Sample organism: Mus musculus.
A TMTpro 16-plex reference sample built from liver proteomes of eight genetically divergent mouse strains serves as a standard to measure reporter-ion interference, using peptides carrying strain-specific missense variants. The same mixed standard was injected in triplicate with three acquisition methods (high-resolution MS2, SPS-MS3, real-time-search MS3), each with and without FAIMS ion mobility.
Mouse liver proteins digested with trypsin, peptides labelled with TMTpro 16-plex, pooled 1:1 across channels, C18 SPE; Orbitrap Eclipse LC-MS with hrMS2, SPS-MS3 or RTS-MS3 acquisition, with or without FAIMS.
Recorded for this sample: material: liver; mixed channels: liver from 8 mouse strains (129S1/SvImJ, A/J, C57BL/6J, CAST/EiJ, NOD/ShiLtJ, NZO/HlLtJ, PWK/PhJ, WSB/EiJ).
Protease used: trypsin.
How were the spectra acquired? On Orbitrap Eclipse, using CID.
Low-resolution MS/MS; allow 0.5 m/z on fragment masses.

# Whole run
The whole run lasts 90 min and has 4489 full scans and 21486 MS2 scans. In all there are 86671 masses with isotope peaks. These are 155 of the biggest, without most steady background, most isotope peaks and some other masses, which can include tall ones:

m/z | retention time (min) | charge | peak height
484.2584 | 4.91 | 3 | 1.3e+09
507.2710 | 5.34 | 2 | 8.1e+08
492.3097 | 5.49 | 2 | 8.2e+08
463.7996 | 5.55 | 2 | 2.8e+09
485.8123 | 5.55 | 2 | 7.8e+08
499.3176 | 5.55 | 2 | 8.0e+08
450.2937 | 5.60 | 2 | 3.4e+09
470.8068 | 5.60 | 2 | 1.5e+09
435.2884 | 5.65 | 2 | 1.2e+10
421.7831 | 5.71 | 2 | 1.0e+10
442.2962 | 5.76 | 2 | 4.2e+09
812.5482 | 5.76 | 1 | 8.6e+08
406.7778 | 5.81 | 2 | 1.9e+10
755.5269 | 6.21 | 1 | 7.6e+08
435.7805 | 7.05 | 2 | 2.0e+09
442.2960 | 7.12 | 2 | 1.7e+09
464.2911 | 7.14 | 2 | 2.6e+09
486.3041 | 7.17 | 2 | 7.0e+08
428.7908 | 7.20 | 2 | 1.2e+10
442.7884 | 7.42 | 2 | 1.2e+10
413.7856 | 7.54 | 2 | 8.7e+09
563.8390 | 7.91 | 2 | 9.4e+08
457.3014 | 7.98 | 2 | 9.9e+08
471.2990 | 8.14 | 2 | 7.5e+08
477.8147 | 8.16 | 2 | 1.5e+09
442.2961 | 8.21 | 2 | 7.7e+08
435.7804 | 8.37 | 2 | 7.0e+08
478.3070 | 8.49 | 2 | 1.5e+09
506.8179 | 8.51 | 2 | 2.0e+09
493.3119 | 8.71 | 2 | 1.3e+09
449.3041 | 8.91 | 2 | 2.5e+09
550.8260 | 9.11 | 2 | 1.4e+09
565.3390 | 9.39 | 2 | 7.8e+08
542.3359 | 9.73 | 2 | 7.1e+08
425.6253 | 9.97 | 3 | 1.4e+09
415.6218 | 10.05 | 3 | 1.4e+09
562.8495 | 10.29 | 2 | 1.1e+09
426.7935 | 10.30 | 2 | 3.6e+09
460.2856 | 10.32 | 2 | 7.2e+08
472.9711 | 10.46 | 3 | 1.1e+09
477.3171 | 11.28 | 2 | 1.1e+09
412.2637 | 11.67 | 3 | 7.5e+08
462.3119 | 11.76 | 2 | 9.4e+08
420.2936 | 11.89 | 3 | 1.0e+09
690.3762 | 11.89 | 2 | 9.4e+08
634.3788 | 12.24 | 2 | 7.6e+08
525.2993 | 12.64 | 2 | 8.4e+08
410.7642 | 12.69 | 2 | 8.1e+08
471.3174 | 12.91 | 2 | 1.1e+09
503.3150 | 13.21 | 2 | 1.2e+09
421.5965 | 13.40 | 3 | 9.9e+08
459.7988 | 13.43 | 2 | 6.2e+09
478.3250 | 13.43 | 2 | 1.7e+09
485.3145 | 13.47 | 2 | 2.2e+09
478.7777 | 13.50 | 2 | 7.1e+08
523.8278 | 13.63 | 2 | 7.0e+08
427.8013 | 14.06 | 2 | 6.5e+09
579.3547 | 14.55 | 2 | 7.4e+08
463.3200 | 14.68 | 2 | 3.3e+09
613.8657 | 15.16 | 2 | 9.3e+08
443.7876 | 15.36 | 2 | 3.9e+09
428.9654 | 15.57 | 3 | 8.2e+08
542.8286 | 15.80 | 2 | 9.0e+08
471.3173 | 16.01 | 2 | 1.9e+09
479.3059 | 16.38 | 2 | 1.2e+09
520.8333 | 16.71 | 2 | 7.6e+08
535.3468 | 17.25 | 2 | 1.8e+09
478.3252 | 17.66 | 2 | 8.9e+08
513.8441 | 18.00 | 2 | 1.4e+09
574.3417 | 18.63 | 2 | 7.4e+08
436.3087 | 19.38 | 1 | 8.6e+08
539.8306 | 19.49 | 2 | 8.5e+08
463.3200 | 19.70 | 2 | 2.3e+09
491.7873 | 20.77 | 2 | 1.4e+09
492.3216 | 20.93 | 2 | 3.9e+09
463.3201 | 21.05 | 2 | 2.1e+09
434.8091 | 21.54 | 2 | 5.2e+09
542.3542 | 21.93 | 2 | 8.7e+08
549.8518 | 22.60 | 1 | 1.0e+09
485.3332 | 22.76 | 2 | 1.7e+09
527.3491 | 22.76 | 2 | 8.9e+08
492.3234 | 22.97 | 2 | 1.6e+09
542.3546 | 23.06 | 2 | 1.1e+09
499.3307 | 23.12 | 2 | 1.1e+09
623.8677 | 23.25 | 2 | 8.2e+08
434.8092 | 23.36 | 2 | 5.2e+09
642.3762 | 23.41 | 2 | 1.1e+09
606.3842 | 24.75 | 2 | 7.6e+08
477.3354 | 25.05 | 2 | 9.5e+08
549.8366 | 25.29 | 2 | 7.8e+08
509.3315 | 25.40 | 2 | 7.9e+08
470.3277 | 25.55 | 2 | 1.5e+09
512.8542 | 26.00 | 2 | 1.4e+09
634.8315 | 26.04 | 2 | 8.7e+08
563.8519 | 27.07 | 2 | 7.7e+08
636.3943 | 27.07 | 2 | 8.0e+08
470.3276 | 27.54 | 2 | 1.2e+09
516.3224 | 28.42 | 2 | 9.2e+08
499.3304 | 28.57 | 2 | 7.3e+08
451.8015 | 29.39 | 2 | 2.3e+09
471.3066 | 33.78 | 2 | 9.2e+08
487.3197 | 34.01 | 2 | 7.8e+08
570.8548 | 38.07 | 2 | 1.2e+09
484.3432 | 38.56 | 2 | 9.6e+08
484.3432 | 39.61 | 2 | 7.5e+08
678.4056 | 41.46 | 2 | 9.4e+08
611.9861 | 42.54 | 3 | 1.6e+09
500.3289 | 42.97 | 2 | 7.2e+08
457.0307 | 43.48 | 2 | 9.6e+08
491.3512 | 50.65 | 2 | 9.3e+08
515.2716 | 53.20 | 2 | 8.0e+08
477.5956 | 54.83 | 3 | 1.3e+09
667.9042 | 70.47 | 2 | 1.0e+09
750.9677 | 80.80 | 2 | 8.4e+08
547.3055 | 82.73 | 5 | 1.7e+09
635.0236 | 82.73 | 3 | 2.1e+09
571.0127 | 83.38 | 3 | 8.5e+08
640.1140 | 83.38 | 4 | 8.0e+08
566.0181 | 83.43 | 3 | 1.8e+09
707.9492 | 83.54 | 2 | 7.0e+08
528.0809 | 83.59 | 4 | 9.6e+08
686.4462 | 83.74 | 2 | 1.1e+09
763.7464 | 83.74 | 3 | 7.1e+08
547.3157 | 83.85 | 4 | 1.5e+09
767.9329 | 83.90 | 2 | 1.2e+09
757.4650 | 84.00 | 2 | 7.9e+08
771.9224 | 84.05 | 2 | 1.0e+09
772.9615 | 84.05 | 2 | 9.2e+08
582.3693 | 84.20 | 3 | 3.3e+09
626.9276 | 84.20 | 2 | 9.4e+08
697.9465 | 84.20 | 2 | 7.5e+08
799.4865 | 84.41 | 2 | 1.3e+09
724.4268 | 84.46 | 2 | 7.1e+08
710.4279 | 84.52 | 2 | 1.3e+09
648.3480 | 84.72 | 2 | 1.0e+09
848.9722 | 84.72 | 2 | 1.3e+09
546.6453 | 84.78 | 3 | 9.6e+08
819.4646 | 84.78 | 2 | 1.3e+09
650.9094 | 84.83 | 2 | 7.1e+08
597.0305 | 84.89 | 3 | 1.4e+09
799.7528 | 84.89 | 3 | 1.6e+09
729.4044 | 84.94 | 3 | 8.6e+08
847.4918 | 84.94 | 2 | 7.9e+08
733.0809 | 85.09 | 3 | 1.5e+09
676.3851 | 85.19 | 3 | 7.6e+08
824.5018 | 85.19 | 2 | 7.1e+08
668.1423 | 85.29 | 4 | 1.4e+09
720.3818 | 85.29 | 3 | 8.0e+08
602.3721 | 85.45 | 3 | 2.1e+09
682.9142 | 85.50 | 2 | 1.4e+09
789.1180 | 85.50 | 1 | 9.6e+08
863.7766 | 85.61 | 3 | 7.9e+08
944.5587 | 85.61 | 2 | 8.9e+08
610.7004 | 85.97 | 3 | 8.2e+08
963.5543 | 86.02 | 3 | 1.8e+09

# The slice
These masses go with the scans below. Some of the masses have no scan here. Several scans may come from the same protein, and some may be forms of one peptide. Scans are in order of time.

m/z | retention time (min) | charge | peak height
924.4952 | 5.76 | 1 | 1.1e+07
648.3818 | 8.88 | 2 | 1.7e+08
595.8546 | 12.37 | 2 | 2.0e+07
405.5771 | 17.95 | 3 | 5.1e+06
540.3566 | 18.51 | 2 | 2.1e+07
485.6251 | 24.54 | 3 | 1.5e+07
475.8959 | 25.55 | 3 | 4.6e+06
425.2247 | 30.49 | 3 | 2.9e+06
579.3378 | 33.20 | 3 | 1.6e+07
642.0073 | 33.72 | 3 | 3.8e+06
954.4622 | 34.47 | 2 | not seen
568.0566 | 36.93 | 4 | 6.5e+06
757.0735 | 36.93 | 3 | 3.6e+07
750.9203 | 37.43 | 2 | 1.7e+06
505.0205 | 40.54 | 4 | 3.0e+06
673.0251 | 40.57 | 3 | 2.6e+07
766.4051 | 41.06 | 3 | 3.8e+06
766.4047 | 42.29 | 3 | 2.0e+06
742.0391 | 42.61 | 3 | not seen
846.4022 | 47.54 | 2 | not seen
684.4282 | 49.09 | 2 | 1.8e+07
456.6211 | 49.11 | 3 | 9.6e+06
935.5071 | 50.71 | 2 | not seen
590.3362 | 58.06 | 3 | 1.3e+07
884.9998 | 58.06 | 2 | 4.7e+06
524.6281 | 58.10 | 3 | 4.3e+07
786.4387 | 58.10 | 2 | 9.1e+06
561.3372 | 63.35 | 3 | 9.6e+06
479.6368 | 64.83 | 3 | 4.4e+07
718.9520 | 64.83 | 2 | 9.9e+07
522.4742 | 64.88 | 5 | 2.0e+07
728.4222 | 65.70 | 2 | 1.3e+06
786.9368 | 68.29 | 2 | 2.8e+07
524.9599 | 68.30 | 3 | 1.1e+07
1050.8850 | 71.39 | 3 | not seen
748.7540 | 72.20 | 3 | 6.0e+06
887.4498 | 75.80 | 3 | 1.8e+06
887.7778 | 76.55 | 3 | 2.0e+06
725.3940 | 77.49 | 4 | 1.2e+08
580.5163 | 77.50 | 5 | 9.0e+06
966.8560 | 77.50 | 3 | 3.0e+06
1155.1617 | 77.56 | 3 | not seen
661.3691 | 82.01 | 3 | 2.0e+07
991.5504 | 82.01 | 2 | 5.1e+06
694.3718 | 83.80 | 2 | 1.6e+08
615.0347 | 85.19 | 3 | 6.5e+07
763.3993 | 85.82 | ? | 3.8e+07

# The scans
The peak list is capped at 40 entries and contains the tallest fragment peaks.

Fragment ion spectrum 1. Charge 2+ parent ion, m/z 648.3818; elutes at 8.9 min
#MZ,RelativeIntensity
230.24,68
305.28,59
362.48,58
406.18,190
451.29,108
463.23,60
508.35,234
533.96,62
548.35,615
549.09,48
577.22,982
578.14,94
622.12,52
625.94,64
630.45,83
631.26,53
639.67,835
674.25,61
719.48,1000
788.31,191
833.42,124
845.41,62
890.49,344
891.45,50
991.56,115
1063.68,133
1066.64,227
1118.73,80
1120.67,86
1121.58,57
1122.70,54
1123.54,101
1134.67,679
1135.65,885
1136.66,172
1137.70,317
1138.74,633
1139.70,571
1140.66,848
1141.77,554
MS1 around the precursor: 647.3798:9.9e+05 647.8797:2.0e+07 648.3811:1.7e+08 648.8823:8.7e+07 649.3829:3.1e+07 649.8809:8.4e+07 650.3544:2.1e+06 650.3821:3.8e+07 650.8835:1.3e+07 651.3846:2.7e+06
Top hit: (tmtpro)-TGNPNGK(tmtpro)
Certainty: near certain, 99%
Protein: Carboxylesterase 3A (Ces3a, Q63880) (or a close relative)
Fragment assignments: b1 406.18, y1 451.29, b2 463.23, y2 508.35, b3 577.22, b3 iso1 578.14, p-H2O²⁺ 639.67, b4 674.25, y4 719.48, b5 788.31, y5 833.42, b6 845.41, y6 890.49, y6 iso1 891.45

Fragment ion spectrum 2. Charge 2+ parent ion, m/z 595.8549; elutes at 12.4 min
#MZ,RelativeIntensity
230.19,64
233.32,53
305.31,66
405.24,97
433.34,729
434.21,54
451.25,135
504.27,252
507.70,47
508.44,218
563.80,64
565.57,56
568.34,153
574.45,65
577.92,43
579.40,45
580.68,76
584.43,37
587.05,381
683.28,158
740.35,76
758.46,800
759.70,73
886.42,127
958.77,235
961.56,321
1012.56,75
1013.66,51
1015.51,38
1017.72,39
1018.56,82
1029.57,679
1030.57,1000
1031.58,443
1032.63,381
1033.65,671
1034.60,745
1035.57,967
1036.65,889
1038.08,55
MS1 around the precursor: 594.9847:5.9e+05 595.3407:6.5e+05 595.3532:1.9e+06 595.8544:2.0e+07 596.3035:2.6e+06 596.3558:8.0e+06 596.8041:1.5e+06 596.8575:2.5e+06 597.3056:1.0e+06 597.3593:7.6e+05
Top hit: unidentified

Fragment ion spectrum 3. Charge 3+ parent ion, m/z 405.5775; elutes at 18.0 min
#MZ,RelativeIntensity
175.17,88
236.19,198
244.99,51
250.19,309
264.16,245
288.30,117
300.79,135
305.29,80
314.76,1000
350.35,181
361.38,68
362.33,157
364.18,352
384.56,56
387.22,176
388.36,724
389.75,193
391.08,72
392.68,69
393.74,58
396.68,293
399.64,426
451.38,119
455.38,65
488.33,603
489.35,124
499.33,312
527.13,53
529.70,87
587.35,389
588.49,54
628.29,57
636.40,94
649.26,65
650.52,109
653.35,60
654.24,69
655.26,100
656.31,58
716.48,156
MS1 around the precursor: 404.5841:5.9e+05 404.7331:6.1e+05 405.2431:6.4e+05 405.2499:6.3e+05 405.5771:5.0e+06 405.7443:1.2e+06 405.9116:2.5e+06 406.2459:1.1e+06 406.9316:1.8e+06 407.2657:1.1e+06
Top hit: (tmtpro)-GHEVTVLR
Certainty: near certain, 99%
Protein: UDP-glucuronosyltransferase (Ugt2b36, Q3UEP4)
Fragment assignments: y1 175.17, y4²⁺ 244.99, b2²⁺ 250.19, y2 288.30, b3²⁺ 314.76, b1 362.33, b4²⁺ 364.18, y3 387.22, p-H2O³⁺ 399.64, b6-H2O²⁺ 455.38, y4 488.33, y4 iso1 489.35, b2 499.33, y5 587.35, y5 iso1 588.49, b3 628.29, y6 716.48

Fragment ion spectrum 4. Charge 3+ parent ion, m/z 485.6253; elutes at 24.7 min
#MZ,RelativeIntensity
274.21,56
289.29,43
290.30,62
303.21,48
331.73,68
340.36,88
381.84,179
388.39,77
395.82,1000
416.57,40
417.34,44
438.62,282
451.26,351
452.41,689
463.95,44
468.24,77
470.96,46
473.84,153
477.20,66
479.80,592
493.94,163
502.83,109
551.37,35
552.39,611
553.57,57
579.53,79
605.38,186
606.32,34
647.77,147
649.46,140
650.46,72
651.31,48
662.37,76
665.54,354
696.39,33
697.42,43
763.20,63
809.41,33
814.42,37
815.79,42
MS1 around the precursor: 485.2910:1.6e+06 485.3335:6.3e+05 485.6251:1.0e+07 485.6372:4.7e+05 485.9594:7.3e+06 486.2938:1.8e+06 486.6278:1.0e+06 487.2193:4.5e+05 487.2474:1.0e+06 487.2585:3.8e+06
Top hit: (tmtpro)-YHGQLTK(tmtpro)
Certainty: near certain, 99%
Protein: Carnitine O-palmitoyltransferase 2, mitochondrial (Cpt2, P52825)
Fragment assignments: b2²⁺ 303.21, b3²⁺ 331.73, b4²⁺ 395.82, y1 451.26, b5²⁺ 452.41, b1 468.24, p-H2O³⁺ 479.80, b6-H2O²⁺ 493.94, b6²⁺ 502.83, y2 552.39, y2 iso1 553.57, b2 605.38, b2 iso1 606.32, b3 662.37, y3 665.54

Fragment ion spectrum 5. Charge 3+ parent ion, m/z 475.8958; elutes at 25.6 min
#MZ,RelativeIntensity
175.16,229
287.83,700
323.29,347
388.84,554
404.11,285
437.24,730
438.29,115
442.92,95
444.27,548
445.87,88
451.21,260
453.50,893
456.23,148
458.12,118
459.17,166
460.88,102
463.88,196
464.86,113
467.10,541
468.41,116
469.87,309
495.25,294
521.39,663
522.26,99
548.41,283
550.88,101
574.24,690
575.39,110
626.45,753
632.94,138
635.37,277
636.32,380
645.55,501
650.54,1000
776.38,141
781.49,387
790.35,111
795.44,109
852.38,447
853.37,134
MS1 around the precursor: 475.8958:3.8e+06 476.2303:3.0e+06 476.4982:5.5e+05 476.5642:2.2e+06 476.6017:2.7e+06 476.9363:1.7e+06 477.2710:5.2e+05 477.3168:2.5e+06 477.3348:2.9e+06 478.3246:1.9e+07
Top hit: (tmtpro)-TDEMAHFDR
Certainty: near certain, 99%
Protein: Catalase (Cat, P24270)
Fragment assignments: y1 175.16, y4²⁺ 287.83, y5²⁺ 323.29, y6²⁺ 388.84, y3 437.24, y3 iso1 438.29, y7²⁺ 453.50, p-H2O³⁺ 469.87, b6²⁺ 495.25, b2 521.39, b2 iso1 522.26, y4 574.24, y4 iso1 575.39, b8²⁺ 626.45, y5 645.55, b3 650.54, y6 776.38, b4 781.49, b5 852.38, b5 iso1 853.37

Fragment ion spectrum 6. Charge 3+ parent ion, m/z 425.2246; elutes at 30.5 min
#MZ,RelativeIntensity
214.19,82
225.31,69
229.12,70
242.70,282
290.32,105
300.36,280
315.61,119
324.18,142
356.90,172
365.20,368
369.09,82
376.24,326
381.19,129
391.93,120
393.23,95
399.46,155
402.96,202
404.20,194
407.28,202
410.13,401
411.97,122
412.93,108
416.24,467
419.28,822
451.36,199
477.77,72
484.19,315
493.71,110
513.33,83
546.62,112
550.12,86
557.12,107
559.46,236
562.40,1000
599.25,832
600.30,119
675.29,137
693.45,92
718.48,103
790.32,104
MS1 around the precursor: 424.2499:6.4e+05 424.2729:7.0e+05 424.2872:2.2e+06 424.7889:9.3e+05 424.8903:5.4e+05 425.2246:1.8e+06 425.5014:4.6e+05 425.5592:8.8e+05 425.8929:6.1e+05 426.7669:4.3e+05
Top hit: (tmtpro)-AWLDGHS(fo)R
Certainty: very likely, 90%
Protein: 3-hydroxyanthranilate 3,4-dioxygenase (Haao, Q78JT3)
Fragment assignments: y3²⁺ 214.19, y4²⁺ 242.70, y5²⁺ or y7³⁺ 300.36, y6²⁺ 356.90, b1 376.24, y3-NH3 410.13, p-H2O³⁺ 419.28, y4 484.19, b7²⁺ 550.12, b2 562.40, y5 599.25, y5 iso1 600.30, b3 675.29

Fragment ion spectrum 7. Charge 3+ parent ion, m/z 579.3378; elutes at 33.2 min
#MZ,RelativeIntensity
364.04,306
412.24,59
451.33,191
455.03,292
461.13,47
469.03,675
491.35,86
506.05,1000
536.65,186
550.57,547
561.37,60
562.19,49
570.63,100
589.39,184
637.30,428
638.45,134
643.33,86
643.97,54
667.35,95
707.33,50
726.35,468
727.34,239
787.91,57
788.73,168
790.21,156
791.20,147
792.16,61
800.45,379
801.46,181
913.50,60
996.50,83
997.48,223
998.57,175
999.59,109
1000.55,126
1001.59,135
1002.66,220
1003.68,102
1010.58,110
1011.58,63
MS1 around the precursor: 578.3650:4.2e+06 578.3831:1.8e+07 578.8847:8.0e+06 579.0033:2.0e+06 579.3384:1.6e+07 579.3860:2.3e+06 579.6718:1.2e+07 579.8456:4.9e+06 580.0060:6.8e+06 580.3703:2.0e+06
Top hit: (tmtpro)-GVQHPLYGEK(tmtpro)
Certainty: near certain, 99%
Protein: Solute carrier organic anion transporter family member 1A1 (Slco1a1, Q9QXZ6)
Fragment assignments: b4²⁺ 364.04, b5²⁺ 412.24, y1 451.33, b6²⁺ 469.03, y6²⁺ 506.05, b7²⁺ 550.57, a3 561.37, b3 589.39, y3 637.30, b9²⁺ 643.33, b4 726.35, b4 iso1 727.34, y4 800.45, y4 iso1 801.46, y5 913.50, y6 1010.58, y6 iso1 1011.58

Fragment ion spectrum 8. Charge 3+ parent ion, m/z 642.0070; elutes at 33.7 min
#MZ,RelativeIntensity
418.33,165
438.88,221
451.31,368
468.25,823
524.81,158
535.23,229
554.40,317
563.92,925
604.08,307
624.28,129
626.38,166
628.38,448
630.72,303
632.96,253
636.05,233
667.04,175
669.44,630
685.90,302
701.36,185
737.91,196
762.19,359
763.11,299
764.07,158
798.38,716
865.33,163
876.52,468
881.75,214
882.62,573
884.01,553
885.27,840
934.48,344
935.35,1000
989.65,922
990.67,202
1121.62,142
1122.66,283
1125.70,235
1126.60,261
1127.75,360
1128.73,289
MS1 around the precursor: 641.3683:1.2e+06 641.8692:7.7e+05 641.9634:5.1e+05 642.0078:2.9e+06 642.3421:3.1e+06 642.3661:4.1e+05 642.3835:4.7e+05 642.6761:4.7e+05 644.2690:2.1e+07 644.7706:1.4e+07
Top hit: (tmtpro)-TEVNQIHEDCK(tmtpro)
Certainty: near certain, 99%
Protein: Alanine--glyoxylate aminotransferase 2, mitochondrial (Agxt2, Q3UEG6)
Fragment assignments: b5²⁺ 438.88, y1 451.31, y5²⁺ 468.25, y6²⁺ 524.81, b2 535.23, y2 554.40, b7²⁺ 563.92, b8²⁺ 628.38, p-H2O³⁺ 636.05, y3 669.44, b9²⁺ 685.90, y4 798.38, b5 876.52, y5 935.35, b6 989.65, b6 iso1 990.67, b7 1126.60

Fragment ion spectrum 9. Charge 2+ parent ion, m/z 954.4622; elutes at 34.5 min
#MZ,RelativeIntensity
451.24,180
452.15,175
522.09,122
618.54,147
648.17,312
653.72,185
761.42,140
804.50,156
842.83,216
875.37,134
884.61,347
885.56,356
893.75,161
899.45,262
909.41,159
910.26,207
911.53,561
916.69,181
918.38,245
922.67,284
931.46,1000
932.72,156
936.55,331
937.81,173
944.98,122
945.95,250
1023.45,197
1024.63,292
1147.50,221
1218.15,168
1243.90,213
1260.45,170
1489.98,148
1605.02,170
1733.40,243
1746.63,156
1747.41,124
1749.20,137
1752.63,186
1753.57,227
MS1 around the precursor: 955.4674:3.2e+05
Top hit: (tmtpro)-NTQINNS(fo)WGQEER
Certainty: very likely, 85%
Also possible: something else, long shot, 15%
Protein: Galectin-9 (Lgals9, O08573)
Fragment assignments: y7-H2O²⁺ 451.24, b3 648.17, b4 761.42, y6 804.50, b5 875.37, y9 1147.50, y10 1260.45

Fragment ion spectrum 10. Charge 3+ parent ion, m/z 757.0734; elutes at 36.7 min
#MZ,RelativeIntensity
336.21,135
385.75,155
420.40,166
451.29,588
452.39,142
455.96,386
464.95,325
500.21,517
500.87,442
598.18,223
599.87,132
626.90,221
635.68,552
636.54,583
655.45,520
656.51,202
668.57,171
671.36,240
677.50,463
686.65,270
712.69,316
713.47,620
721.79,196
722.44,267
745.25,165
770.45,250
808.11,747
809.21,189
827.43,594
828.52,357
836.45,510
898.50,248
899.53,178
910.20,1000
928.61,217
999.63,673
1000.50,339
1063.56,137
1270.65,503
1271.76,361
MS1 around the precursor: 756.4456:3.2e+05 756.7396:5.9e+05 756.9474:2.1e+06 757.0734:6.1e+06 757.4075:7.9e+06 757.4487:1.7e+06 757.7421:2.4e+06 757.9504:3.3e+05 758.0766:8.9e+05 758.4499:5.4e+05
Top hit: (tmtpro)-THQVSAAPTSSAGDGFK(tmtpro)
Certainty: near certain, 99%
Protein: Sterol carrier protein 2 (Scp2, P32020)
Fragment assignments: b3²⁺ 336.21, b4²⁺ or y4²⁺ 385.75, b5-H2O²⁺ 420.40, y1 451.29, y1 iso1 452.39, b6²⁺ 464.95, b7²⁺ 500.21, y10-H2O²⁺ 626.90, y10²⁺ 635.68, y3 655.45, y3 iso1 656.51, b3 or y11²⁺ 671.36, b11-H2O²⁺ 677.50, b11²⁺ 686.65, b12²⁺ 721.79, y4 or b4 770.45, b14²⁺ 808.11, y5 827.43, y5 iso1 828.52, b15²⁺ 836.45, y6 898.50, y6 iso1 899.53, b16²⁺ 910.20, b6 928.61, b7 999.63, b7 iso1 1000.50, y10 1270.65, y10 iso1 1271.76

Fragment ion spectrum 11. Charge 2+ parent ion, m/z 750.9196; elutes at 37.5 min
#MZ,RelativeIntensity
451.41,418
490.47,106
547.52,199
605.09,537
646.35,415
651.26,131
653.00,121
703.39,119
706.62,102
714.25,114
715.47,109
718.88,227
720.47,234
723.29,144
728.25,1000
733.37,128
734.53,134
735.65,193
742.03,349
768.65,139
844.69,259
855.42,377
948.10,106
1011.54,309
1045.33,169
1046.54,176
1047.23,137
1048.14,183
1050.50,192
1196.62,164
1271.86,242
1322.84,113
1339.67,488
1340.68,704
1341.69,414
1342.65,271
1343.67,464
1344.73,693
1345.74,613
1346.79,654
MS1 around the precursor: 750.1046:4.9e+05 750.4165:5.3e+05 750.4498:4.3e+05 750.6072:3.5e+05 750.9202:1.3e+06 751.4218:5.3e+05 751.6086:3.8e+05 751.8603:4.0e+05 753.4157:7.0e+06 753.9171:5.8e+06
Top hit: (tmtpro)-GGAGVGS(fo)MTK(tmtpro)
Certainty: toss-up, 50%
Also possible: (tmtpro)-GGAGVGSMT(fo)K(tmtpro), toss-up, 40%; something else, long shot, 10%
Same sequence; the site is what is uncertain.
Protein: Small ribosomal subunit protein eS19 (Rps19, Q9CZX8)
Fragment assignments (first sequence): y1 451.41, b3 490.47, b5 646.35, b6 703.39, p-H2O²⁺ 742.03, y5 855.42, y7 1011.54, b9 1050.50

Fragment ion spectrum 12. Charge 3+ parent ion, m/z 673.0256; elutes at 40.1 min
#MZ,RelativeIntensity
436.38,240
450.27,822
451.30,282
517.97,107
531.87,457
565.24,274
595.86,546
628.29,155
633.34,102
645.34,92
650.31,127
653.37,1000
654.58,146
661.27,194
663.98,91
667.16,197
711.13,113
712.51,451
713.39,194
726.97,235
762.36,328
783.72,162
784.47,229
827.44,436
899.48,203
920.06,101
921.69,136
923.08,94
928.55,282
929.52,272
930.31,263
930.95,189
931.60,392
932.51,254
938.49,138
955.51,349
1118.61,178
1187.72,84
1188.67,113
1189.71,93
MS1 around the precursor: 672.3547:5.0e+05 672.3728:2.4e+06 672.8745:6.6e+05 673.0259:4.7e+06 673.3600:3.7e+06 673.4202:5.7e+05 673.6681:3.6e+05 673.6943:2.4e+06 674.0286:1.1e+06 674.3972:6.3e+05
Top hit: (tmtpro)-TVQEHYQDFNK(tmtpro)
Certainty: near certain, 99%
Protein: Cytochrome P450 1A2 (Cyp1a2, P00186)
Fragment assignments: b5²⁺ 450.27, y1 451.30, b6²⁺ 531.87, y2 565.24, b7²⁺ 595.86, y7²⁺ 628.29, b3 633.34, b8²⁺ 653.37, p-H2O³⁺ 667.16, y3 712.51, y3 iso1 713.39, b9²⁺ 726.97, b4 762.36, b10²⁺ 783.72, y4 827.44, b5 899.48, y5-NH3 938.49, y5 955.51, y6 1118.61

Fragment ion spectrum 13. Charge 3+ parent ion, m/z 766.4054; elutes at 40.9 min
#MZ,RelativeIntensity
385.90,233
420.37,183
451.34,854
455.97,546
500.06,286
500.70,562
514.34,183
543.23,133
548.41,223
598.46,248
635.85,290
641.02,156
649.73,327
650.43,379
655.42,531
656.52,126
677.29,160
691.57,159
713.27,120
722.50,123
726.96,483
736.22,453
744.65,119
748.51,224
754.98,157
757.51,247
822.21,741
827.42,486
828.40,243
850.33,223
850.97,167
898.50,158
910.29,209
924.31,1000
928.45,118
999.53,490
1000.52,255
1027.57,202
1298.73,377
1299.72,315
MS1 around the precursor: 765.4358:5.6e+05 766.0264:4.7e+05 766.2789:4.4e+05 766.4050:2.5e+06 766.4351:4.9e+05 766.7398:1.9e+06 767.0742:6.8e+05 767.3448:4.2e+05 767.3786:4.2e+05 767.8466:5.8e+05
Top hit: (tmtpro)-THQVSAAPTS(fo)SAGDGFK(tmtpro)
Certainty: toss-up, 40%
Also possible: (tmtpro)-THQVSAAPT(fo)SSAGDGFK(tmtpro), long shot, 30%; (tmtpro)-THQVSAAPTSS(fo)AGDGFK(tmtpro), long shot, 15%; something else, long shot, 15%
Same sequence; the site is what is uncertain.
Protein: Sterol carrier protein 2 (Scp2, P32020)
Fragment assignments (first sequence): b4²⁺ or y4²⁺ 385.90, y1 451.34, b7²⁺ 500.70, b2 543.23, y2 598.46, y10-H2O²⁺ 641.02, y10²⁺ 649.73, y3 655.42, y3 iso1 656.52, b11-H2O²⁺ 691.57, b12-H2O²⁺ 726.96, b12²⁺ 736.22, b14²⁺ 822.21, y5 827.42, y5 iso1 828.40, b15²⁺ 850.33, y6 898.50, b16²⁺ 924.31, b6 928.45, b7 999.53, b7 iso1 1000.52, y10 1298.73, y10 iso1 1299.72

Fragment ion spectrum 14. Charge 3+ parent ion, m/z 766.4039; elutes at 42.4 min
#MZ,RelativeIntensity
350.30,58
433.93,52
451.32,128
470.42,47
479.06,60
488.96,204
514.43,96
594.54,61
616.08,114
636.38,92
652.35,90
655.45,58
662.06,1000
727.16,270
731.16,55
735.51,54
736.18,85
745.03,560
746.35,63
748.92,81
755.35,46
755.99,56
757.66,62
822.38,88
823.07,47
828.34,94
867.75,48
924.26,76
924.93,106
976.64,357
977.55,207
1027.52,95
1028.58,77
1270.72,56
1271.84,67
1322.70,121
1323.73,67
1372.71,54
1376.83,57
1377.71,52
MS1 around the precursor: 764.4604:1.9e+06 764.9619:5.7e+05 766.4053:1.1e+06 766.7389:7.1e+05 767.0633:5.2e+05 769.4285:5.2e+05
Top hit: (tmtpro)-T(fo)HQVSAAPTSSAGDGFK(tmtpro)
Certainty: long shot, 20%
Also possible: (tmtpro)-THQVS(fo)AAPTSSAGDGFK(tmtpro), long shot, 5%; something else, likely, 75%
Same sequence; the site is what is uncertain.
Protein: Sterol carrier protein 2 (Scp2, P32020), if the peptide is right
Fragment assignments (first sequence): b3²⁺ 350.30, y1 451.32, b6²⁺ 479.06, b7²⁺ 514.43, y3 655.45, b12-H2O²⁺ 727.16, b12²⁺ 736.18, b13-H2O²⁺ 755.35, b14²⁺ 822.38, b7 1027.52, b7 iso1 1028.58, y10 1270.72

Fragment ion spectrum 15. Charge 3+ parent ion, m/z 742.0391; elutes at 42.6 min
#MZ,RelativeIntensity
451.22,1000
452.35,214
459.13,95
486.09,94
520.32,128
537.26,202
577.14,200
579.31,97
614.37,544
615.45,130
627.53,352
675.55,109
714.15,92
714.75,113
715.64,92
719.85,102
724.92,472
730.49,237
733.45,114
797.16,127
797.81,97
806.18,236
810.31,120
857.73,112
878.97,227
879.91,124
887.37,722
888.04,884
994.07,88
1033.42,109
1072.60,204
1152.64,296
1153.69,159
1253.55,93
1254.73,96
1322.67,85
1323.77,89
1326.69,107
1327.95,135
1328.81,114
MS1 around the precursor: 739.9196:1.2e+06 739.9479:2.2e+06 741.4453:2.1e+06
Top hit: (tmtpro)-M(ox)DATANDITNDQYK(tmtpro)
Certainty: near certain, 99%
Protein: Protein disulfide-isomerase A4 (Pdia4, P08003)
Fragment assignments: y1 451.22, b7²⁺ 520.32, b8²⁺ 577.14, y2 614.37, y2 iso1 615.45, b9²⁺ 627.53, b10-H2O²⁺ 675.55, b12-H2O²⁺ 797.16, b12²⁺ 806.18, b5 810.31, y4 857.73, b13²⁺ or y13²⁺ 887.37, y6 1072.60, b8 1152.64, b8 iso1 1153.69, b9 1253.55

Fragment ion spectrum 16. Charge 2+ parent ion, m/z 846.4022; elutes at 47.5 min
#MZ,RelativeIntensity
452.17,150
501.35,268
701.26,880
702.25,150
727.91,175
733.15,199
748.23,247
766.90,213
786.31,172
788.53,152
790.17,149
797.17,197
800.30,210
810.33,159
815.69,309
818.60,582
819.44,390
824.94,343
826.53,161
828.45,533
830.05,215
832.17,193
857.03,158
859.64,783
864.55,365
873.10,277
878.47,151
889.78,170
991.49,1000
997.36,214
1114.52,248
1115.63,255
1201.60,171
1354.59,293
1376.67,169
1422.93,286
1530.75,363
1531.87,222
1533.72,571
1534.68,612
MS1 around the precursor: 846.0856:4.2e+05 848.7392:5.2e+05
Top hit: (tmtpro)-WEQAGDAEYYR
Certainty: near certain, 99%
Protein: H-2 class I histocompatibility antigen, K-D alpha chain (H2-K1, P01902)
Fragment assignments: y3 501.35, y5 701.26, y5 iso1 702.25, b3 748.23, b6 991.49, y10 1201.60, b9 1354.59

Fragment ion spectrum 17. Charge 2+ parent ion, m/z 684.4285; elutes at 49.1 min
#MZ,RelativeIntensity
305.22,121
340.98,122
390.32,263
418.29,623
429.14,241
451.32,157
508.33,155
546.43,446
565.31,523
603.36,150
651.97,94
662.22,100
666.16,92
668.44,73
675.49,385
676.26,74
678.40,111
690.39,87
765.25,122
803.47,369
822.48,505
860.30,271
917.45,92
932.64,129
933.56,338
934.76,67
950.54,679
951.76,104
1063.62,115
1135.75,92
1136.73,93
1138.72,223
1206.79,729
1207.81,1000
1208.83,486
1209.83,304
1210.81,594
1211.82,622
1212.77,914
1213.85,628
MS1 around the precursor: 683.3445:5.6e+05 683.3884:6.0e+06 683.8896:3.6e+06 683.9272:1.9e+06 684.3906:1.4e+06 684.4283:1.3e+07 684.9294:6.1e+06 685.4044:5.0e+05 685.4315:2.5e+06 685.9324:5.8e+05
Top hit: (tmtpro)-IQGSLGGK(tmtpro)
Certainty: near certain, 99%
Protein: Long-chain-fatty-acid--CoA ligase 5 (Acsl5, Q8JZR0)
Fragment assignments: a1 390.32, b1 418.29, y1 451.32, y2 508.33, b2 546.43, y3 565.31, b3 603.36, p-H2O²⁺ 675.49, y4 678.40, b4 690.39, b5 803.47, y6 822.48, b7 917.45, y7-NH3 933.56, y7-NH3 iso1 934.76, y7 950.54

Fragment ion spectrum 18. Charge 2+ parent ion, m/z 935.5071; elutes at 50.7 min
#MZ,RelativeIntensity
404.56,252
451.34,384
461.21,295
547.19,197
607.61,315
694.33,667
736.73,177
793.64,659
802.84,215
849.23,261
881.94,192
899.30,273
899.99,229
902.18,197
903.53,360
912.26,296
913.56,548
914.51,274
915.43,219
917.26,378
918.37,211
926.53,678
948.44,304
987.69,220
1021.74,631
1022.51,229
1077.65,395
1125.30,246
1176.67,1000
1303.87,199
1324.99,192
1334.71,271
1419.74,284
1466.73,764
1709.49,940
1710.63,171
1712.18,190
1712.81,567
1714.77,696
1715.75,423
Top hit: (tmtpro)-VGGTS(fo)DVEVNEK(tmtpro)
Certainty: toss-up, 50%
Also possible: (tmtpro)-VGGT(fo)SDVEVNEK(tmtpro), toss-up, 40%
Same sequence; the site is what is uncertain.
Protein: 60 kDa heat shock protein, mitochondrial (Hspd1, P63038)
Fragment assignments (first sequence): b1 404.56, y1 451.34, b2 461.21, y3 694.33, y4 793.64, b6 849.23, p-H2O²⁺ 926.53, b7 948.44, y6 1021.74, b8 1077.65, b9 1176.67, y9-H2O 1334.71, b11 1419.74, y11 1466.73

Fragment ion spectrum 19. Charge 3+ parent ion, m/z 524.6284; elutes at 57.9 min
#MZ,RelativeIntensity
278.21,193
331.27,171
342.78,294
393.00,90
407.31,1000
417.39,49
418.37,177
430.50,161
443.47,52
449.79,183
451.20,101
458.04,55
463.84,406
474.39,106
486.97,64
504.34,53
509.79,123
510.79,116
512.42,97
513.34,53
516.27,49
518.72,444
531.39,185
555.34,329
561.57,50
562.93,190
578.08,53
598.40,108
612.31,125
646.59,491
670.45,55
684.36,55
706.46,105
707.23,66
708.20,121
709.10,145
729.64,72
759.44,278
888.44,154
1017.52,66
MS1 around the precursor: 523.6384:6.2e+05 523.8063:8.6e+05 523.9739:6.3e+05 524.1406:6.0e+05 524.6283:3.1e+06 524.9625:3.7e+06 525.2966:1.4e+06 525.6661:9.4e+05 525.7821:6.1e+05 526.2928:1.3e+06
Top hit: (tmtpro)-IHEELDTVVGR
Certainty: near certain, 99%
Protein: Cytochrome P450 1A2 (Cyp1a2, P00186)
Fragment assignments: b2²⁺ 278.21, y3 331.27, b3²⁺ 342.78, b4²⁺ 407.31, b1 418.37, y4 430.50, b5²⁺ 463.84, b6-H2O²⁺ 512.42, p-H2O³⁺ 518.72, y5 531.39, b2 555.34, b7-H2O²⁺ 562.93, y10²⁺ 578.08, b8-H2O²⁺ 612.31, y6 646.59, b3 684.36, y7 759.44, y8 888.44, y9 1017.52

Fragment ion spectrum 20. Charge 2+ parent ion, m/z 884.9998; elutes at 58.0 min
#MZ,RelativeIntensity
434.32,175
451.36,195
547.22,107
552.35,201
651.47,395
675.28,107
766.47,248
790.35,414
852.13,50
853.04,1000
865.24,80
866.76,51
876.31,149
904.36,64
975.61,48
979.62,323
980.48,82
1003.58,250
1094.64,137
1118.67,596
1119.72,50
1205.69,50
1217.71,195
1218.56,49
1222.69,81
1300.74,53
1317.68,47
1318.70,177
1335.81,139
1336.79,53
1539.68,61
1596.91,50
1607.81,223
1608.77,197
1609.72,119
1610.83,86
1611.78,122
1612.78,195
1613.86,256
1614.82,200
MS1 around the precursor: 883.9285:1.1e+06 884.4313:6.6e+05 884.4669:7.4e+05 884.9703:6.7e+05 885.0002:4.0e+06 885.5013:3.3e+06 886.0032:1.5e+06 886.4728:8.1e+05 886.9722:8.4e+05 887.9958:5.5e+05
Top hit: (tmtpro)-ELQDNVDVTK(tmtpro)
Certainty: near certain, 99%
Protein: Solute carrier organic anion transporter family member 1A1 (Slco1a1, Q9QXZ6)
Fragment assignments: b1 434.32, y1 451.36, y2 552.35, y3 651.47, b3 675.28, y4 766.47, b4 790.35, p-H2O²⁺ 876.31, b5 904.36, a6 975.61, y6 979.62, y6 iso1 980.48, b6 1003.58, y7 1094.64, b7 1118.67, b7 iso1 1119.72, y8-NH3 1205.69, b8 1217.71, b8 iso1 1218.56, y8 1222.69, b9-H2O 1300.74, y9-H2O 1317.68, b9 1318.70, y9 1335.81, y9 iso1 1336.79

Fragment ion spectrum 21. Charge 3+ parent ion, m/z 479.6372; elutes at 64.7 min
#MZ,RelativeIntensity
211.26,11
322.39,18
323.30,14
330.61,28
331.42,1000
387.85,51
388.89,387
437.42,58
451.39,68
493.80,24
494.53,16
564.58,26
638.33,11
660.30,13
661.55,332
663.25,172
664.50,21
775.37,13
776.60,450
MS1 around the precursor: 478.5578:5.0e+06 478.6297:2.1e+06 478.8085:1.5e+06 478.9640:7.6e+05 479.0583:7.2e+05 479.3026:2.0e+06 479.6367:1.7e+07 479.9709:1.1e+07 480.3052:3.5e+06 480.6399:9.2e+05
Top hit: (tmtpro)-ETQIPLK(tmtpro)
Certainty: near certain, 99%
Protein: Cytochrome P450 3A11 (Cyp3a11, Q64459) (or a close relative)
Fragment assignments: y3²⁺ 331.42, y4²⁺ 387.85, b4²⁺ 388.89, b5²⁺ 437.42, y1 451.39, y2 564.58, y3 661.55, b3 663.25, b4 776.60

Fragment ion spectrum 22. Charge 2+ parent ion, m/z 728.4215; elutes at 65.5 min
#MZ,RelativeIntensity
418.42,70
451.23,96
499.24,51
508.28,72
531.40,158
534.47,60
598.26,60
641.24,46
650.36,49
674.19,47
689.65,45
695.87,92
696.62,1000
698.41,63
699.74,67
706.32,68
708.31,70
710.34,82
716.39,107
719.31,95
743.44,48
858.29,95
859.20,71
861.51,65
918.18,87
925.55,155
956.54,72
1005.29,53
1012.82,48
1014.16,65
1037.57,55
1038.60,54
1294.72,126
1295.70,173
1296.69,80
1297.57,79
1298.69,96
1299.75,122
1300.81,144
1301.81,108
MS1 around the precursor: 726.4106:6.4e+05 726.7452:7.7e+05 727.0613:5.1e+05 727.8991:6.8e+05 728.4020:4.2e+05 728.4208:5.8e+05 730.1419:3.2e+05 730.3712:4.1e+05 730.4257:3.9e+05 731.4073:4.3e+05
Top hit: (tmtpro)-LLPDDM(ox)K(tmtpro)
Certainty: very likely, 95%
Protein: Long-chain-fatty-acid--CoA ligase 5 (Acsl5, Q8JZR0)
Fragment assignments: b1 418.42, y1 451.23, b2 531.40, y2 598.26, p-H2O²⁺ 719.31, b4 743.44, b5 858.29, y5 925.55

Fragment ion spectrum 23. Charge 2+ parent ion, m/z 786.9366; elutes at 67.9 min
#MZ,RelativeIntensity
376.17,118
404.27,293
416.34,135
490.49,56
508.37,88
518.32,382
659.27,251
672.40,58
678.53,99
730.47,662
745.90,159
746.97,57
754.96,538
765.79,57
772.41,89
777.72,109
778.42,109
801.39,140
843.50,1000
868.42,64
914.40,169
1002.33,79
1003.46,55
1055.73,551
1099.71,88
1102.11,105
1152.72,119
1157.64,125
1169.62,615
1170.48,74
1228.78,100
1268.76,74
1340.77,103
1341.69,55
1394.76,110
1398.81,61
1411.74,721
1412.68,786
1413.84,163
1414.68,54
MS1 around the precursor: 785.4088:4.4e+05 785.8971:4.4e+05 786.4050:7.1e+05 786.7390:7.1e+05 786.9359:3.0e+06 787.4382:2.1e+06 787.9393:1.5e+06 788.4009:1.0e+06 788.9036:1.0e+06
Top hit: (tmtpro)-VNPDAIGGEALGR
Certainty: near certain, 99%
Protein: a variant or close relative of Hemoglobin subunit beta-1 (Hbb-b1, P02088)
Fragment assignments: a1 376.17, b1 404.27, y4 416.34, a2 490.49, b2 518.32, y7 659.27, b4 730.47, y8 772.41, p-H2O²⁺ 777.72, b5 801.39, y9 843.50, y11 1055.73, b9 1157.64, y12 1169.62, y12 iso1 1170.48, b10 1228.78, b12 1398.81

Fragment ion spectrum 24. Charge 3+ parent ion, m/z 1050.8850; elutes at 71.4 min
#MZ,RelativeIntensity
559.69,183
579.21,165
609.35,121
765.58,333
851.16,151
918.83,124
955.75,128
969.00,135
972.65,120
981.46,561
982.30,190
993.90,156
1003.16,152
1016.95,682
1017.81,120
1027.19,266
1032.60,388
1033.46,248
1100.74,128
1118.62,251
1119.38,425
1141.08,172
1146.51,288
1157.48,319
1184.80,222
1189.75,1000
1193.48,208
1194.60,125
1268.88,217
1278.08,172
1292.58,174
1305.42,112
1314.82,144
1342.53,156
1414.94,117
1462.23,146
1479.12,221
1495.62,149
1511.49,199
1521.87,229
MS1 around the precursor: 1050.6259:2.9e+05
Top hit: (tmtpro)-DSTQTPAIAPQSQPAATDS(fo)SVSVQK(tmtpro)
Certainty: long shot, 15%
Also possible: (tmtpro)-DSTQTPAIAPQSQPAAT(fo)DSSVSVQK(tmtpro), long shot, 10%; (tmtpro)-DSTQTPAIAPQSQPAATDSS(fo)VSVQK(tmtpro), long shot, 5%; (tmtpro)-DSTQTPAIAPQS(fo)QPAATDSSVSVQK(tmtpro), long shot, 5%; something else, likely, 65%
Same sequence; the site is what is uncertain.
Protein: Carnitine O-palmitoyltransferase 2, mitochondrial (Cpt2, P52825), if the peptide is right
Fragment assignments (first sequence): y4 765.58, y16-H2O²⁺ 972.65, y16²⁺ 981.46, y17²⁺ 1016.95, b8 1118.62, y20²⁺ 1157.48, b21-H2O²⁺ 1184.80, b9 1189.75, b11 1414.94, y12 1521.87

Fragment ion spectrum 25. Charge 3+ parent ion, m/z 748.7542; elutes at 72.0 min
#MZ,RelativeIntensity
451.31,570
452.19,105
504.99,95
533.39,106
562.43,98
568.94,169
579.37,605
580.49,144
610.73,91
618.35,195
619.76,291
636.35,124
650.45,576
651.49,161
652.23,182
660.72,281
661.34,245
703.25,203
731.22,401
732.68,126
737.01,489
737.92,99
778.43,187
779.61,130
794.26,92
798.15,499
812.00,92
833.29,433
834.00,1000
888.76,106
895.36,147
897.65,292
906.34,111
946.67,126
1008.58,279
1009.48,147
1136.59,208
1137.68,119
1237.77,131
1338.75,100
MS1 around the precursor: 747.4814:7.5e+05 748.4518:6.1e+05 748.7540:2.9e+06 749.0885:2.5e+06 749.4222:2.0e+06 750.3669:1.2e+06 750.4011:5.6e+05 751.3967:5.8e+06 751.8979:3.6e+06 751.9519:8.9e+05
Top hit: (tmtpro)-EGYLQIGATTQQAQK(tmtpro)
Certainty: near certain, 99%
Protein: Carboxylesterase 1E (Ces1e, Q64176)
Fragment assignments: y1 451.31, y1 iso1 452.19, b7²⁺ 533.39, y2-NH3 562.43, b8²⁺ 568.94, y2 579.37, y2 iso1 580.49, b9²⁺ 619.76, b3-H2O 636.35, y3 650.45, y3 iso1 651.49, y4 778.43, b12²⁺ 798.15, b13²⁺ 833.29, b5 895.36, b14²⁺ 897.65, y14²⁺ or y5 906.34, b6 1008.58, b6 iso1 1009.48, b8 1136.59, b8 iso1 1137.68, b9 1237.77, b10 1338.75

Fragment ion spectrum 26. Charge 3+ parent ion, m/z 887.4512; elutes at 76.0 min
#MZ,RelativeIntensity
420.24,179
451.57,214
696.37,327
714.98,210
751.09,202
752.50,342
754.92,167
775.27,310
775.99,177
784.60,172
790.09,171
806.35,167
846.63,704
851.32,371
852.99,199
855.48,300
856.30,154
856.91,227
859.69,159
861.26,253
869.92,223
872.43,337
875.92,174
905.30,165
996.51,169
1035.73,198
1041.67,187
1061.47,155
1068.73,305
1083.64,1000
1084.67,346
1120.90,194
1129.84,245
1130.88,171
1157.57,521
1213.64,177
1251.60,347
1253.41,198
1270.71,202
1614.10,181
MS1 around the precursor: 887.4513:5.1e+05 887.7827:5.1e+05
Top hit: (tmtpro)-NGNPNGEGLPHWPEYDQK(tmtpro)
Certainty: toss-up, 55%
Also possible: something else, toss-up, 45%
Protein: Liver carboxylesterase 1 (Ces1, Q8VCC2), if the peptide is right
Fragment assignments: y1 451.57, b11²⁺ 696.37, y9²⁺ 752.50, b16²⁺ 1041.67, y6 1083.64, y6 iso1 1084.67, b9 1157.57

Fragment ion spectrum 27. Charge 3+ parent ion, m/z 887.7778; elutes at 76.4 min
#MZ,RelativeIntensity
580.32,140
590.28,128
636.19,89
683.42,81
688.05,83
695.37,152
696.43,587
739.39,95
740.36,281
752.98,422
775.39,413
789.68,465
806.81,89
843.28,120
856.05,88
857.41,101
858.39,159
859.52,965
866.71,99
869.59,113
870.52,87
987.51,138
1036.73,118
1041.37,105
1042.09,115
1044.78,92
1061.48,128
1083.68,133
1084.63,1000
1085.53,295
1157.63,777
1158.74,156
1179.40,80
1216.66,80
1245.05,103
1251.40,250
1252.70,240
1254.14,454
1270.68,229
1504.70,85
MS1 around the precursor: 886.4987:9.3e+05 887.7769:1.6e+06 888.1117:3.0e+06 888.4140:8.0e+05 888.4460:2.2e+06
Top hit: (tmtpro)-NGNPNGEGLPHWPEYDEK(tmtpro)
Certainty: near certain, 99%
Protein: Carboxylic ester hydrolase (Ces1b, D3Z5G7)
Fragment assignments: y2 580.32, b3 590.28, y3 695.37, b11²⁺ 696.43, y9²⁺ 752.98, b12²⁺ 789.68, b6 or y4 858.39, y5 or b7 987.51, y15²⁺ 1036.73, b16²⁺ 1041.37, y6 1084.63, y6 iso1 1085.53, b9 1157.63, b9 iso1 1158.74, y7-H2O 1252.70, y7 1270.68, y9 1504.70

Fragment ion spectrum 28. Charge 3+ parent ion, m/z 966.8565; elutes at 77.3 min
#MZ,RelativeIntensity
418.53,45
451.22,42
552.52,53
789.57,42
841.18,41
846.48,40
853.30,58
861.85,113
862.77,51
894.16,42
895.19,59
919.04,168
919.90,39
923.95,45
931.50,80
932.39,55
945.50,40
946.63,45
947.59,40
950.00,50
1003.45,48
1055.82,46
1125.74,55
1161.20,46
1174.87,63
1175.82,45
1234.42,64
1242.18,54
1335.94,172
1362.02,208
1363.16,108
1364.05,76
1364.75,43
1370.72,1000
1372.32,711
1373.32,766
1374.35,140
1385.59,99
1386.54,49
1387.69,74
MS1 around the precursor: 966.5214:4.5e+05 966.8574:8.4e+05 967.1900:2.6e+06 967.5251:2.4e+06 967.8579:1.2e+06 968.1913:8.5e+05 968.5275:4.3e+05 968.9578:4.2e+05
Top hit: (tmtpro)-IASGRPYNPSMSRPDAWGVTK(tmtpro)
Certainty: very likely, 90%
Protein: Betaine--homocysteine S-methyltransferase 1 (Bhmt, O35490)
Fragment assignments: y1 451.22, y2 552.52, b5 789.57, b13²⁺ 861.85, y16²⁺ 1055.82

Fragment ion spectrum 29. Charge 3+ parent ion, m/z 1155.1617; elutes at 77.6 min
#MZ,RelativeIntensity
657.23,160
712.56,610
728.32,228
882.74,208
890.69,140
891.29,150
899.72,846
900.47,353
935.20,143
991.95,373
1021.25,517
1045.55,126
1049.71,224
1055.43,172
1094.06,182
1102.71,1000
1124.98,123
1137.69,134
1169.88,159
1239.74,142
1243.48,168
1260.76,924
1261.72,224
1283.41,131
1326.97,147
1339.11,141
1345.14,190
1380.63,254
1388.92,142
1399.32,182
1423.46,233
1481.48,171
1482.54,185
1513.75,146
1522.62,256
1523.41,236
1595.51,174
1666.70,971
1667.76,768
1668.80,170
Top hit: (tmtpro)-DGPMC(triox)MHDNQGGAPNYYPNSFSAPEQQR
Certainty: long shot, 30%
Also possible: something else, likely, 70%
Protein: Catalase (Cat, P24270), if the peptide is right
Fragment assignments: y5 657.23, y12²⁺ 712.56, y6 728.32, b14²⁺ 882.74, y15²⁺ 899.72, y16²⁺ 935.20, y18²⁺ 991.95, b16²⁺ 1021.25, y9 1049.71, b17²⁺ 1102.71, y11 1260.76, y11 iso1 1261.72, y12 1423.46, b10 1481.48, b10 iso1 1482.54, y27-H2O²⁺ 1513.75, y27²⁺ 1522.62, b12 1595.51, b13 1666.70, b13 iso1 1667.76

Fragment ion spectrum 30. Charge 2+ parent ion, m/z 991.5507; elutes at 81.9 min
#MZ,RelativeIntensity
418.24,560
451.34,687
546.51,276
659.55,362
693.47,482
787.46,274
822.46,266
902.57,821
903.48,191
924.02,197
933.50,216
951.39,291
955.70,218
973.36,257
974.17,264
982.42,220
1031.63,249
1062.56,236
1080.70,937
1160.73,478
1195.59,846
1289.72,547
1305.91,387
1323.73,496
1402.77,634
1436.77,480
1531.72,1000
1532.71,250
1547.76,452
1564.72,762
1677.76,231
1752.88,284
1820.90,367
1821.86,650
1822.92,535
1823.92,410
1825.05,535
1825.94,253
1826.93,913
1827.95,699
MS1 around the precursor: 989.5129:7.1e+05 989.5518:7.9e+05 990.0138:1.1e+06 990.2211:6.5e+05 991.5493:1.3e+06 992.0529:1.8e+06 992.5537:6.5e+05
Top hit: (tmtpro)-IQLQDEEELEK(tmtpro)
Certainty: near certain, 99%
Protein: Cytochrome P450 4A12A (Cyp4a12a, Q91WL5)
Fragment assignments: b1 418.24, y1 451.34, b2 546.51, b3 659.55, y3 693.47, b4 787.46, y4 822.46, b5 902.57, b5 iso1 903.48, y5-H2O 933.50, y5 951.39, p-H2O²⁺ 982.42, b6 1031.63, y6-H2O 1062.56, y6 1080.70, b7 1160.73, y7 1195.59, b8 1289.72, y8 1323.73, b9 1402.77, y9 1436.77, b10 1531.72, b10 iso1 1532.71, y10-NH3 1547.76, y10 1564.72

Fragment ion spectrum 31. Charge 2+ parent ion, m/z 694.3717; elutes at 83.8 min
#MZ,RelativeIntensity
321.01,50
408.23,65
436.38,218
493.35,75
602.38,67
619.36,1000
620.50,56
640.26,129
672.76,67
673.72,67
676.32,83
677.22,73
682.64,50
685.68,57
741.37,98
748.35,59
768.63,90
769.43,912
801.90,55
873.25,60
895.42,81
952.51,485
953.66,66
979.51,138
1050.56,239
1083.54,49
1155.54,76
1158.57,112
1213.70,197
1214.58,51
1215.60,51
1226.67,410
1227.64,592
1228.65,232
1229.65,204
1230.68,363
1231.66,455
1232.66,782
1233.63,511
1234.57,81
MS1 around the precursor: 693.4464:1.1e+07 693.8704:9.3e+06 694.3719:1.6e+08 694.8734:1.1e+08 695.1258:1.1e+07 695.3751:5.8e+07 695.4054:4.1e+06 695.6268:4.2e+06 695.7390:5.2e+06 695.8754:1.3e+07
Top hit: (tmtpro)-MGFEPLAYR
Certainty: near certain, 99%
Protein: 4-hydroxyphenylpyruvate dioxygenase (Hpd, P49429)
Fragment assignments: a1 408.23, b1 436.38, b2 493.35, y5-NH3 602.38, y5 619.36, y5 iso1 620.50, b3 640.26, a4 741.37, y6 748.35, b4 769.43, y7 895.42, y8 952.51, y8 iso1 953.66, b6 979.51, b7 1050.56, b8 1213.70, b8 iso1 1214.58

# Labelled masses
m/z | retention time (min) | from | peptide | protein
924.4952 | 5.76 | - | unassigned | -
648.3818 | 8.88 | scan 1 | (tmtpro)-TGNPNGK(tmtpro) | Ces3a (or a close relative)
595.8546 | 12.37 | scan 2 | unassigned | -
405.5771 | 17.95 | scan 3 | (tmtpro)-GHEVTVLR | Ugt2b36
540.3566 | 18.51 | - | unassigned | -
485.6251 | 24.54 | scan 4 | (tmtpro)-YHGQLTK(tmtpro) | Cpt2
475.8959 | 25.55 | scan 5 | (tmtpro)-TDEMAHFDR | Cat
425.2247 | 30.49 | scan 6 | (tmtpro)-AWLDGHS(fo)R | Haao
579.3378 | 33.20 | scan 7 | (tmtpro)-GVQHPLYGEK(tmtpro) | Slco1a1
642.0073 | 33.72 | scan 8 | (tmtpro)-TEVNQIHEDCK(tmtpro) | Agxt2
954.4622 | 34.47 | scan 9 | (tmtpro)-NTQINNS(fo)WGQEER | Lgals9
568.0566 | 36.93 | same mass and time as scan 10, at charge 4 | (tmtpro)-THQVSAAPTSSAGDGFK(tmtpro) | Scp2
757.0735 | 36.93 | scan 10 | (tmtpro)-THQVSAAPTSSAGDGFK(tmtpro) | Scp2
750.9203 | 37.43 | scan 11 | (tmtpro)-GGAGVGS(fo)MTK(tmtpro) (site uncertain) | Rps19
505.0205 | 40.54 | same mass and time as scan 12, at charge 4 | (tmtpro)-TVQEHYQDFNK(tmtpro) | Cyp1a2
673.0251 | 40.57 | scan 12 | (tmtpro)-TVQEHYQDFNK(tmtpro) | Cyp1a2
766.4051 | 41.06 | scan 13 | (tmtpro)-THQVSAAPTS(fo)SAGDGFK(tmtpro) (site uncertain) | Scp2
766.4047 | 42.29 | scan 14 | (tmtpro)-T(fo)HQVSAAPTSSAGDGFK(tmtpro) (only a guess) | Scp2, if the peptide is right
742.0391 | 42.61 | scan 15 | (tmtpro)-M(ox)DATANDITNDQYK(tmtpro) | Pdia4
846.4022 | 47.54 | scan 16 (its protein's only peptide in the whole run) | (tmtpro)-WEQAGDAEYYR | H2-K1 (rests on one peptide)
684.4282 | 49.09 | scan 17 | (tmtpro)-IQGSLGGK(tmtpro) | Acsl5
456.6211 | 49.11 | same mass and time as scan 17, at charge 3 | (tmtpro)-IQGSLGGK(tmtpro) | Acsl5
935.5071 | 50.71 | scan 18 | (tmtpro)-VGGTS(fo)DVEVNEK(tmtpro) (site uncertain) | Hspd1
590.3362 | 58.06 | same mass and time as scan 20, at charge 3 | (tmtpro)-ELQDNVDVTK(tmtpro) | Slco1a1
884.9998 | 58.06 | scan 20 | (tmtpro)-ELQDNVDVTK(tmtpro) | Slco1a1
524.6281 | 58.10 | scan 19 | (tmtpro)-IHEELDTVVGR | Cyp1a2
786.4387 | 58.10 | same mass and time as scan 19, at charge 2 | (tmtpro)-IHEELDTVVGR | Cyp1a2
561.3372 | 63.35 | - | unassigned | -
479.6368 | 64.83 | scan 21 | (tmtpro)-ETQIPLK(tmtpro) | Cyp3a11 (or a close relative)
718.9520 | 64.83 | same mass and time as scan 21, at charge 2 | (tmtpro)-ETQIPLK(tmtpro) | Cyp3a11 (or a close relative)
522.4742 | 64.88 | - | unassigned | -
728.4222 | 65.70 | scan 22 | (tmtpro)-LLPDDM(ox)K(tmtpro) | Acsl5
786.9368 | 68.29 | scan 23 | (tmtpro)-VNPDAIGGEALGR | a variant or close relative of Hbb-b1
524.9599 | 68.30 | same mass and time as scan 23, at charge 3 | (tmtpro)-VNPDAIGGEALGR | a variant or close relative of Hbb-b1
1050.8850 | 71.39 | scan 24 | (tmtpro)-DSTQTPAIAPQSQPAATDS(fo)SVSVQK(tmtpro) (only a guess) | Cpt2, if the peptide is right
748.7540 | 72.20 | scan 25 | (tmtpro)-EGYLQIGATTQQAQK(tmtpro) | Ces1e
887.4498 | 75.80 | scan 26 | (tmtpro)-NGNPNGEGLPHWPEYDQK(tmtpro) (uncertain) | Ces1, if the peptide is right
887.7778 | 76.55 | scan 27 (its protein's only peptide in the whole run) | (tmtpro)-NGNPNGEGLPHWPEYDEK(tmtpro) | Ces1b (rests on one peptide)
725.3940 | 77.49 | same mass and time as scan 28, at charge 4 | (tmtpro)-IASGRPYNPSMSRPDAWGVTK(tmtpro) | Bhmt
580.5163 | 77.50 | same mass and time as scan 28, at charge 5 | (tmtpro)-IASGRPYNPSMSRPDAWGVTK(tmtpro) | Bhmt
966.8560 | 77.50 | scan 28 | (tmtpro)-IASGRPYNPSMSRPDAWGVTK(tmtpro) | Bhmt
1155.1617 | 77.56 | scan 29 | (tmtpro)-DGPMC(triox)MHDNQGGAPNYYPNSFSAPEQQR (only a guess) | Cat, if the peptide is right
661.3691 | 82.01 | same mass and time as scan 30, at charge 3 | (tmtpro)-IQLQDEEELEK(tmtpro) | Cyp4a12a
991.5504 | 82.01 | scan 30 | (tmtpro)-IQLQDEEELEK(tmtpro) | Cyp4a12a
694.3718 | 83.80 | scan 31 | (tmtpro)-MGFEPLAYR | Hpd
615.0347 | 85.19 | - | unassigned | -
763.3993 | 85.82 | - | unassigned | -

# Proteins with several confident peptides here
- Scans 7 and 20: 2 peptides of Solute carrier organic anion transporter family member 1A1 (Slco1a1, Q9QXZ6). These scans cover residues 274-283 and 424-433 of its 670 residues.
- Scans 12 and 19: 2 peptides of Cytochrome P450 1A2 (Cyp1a2, P00186). These scans cover residues 266-276 and 341-351 of its 513 residues.
- Scans 17 and 22: 2 peptides of Long-chain-fatty-acid--CoA ligase 5 (Acsl5, Q8JZR0). These scans cover residues 335-341 and 405-412 of its 683 residues.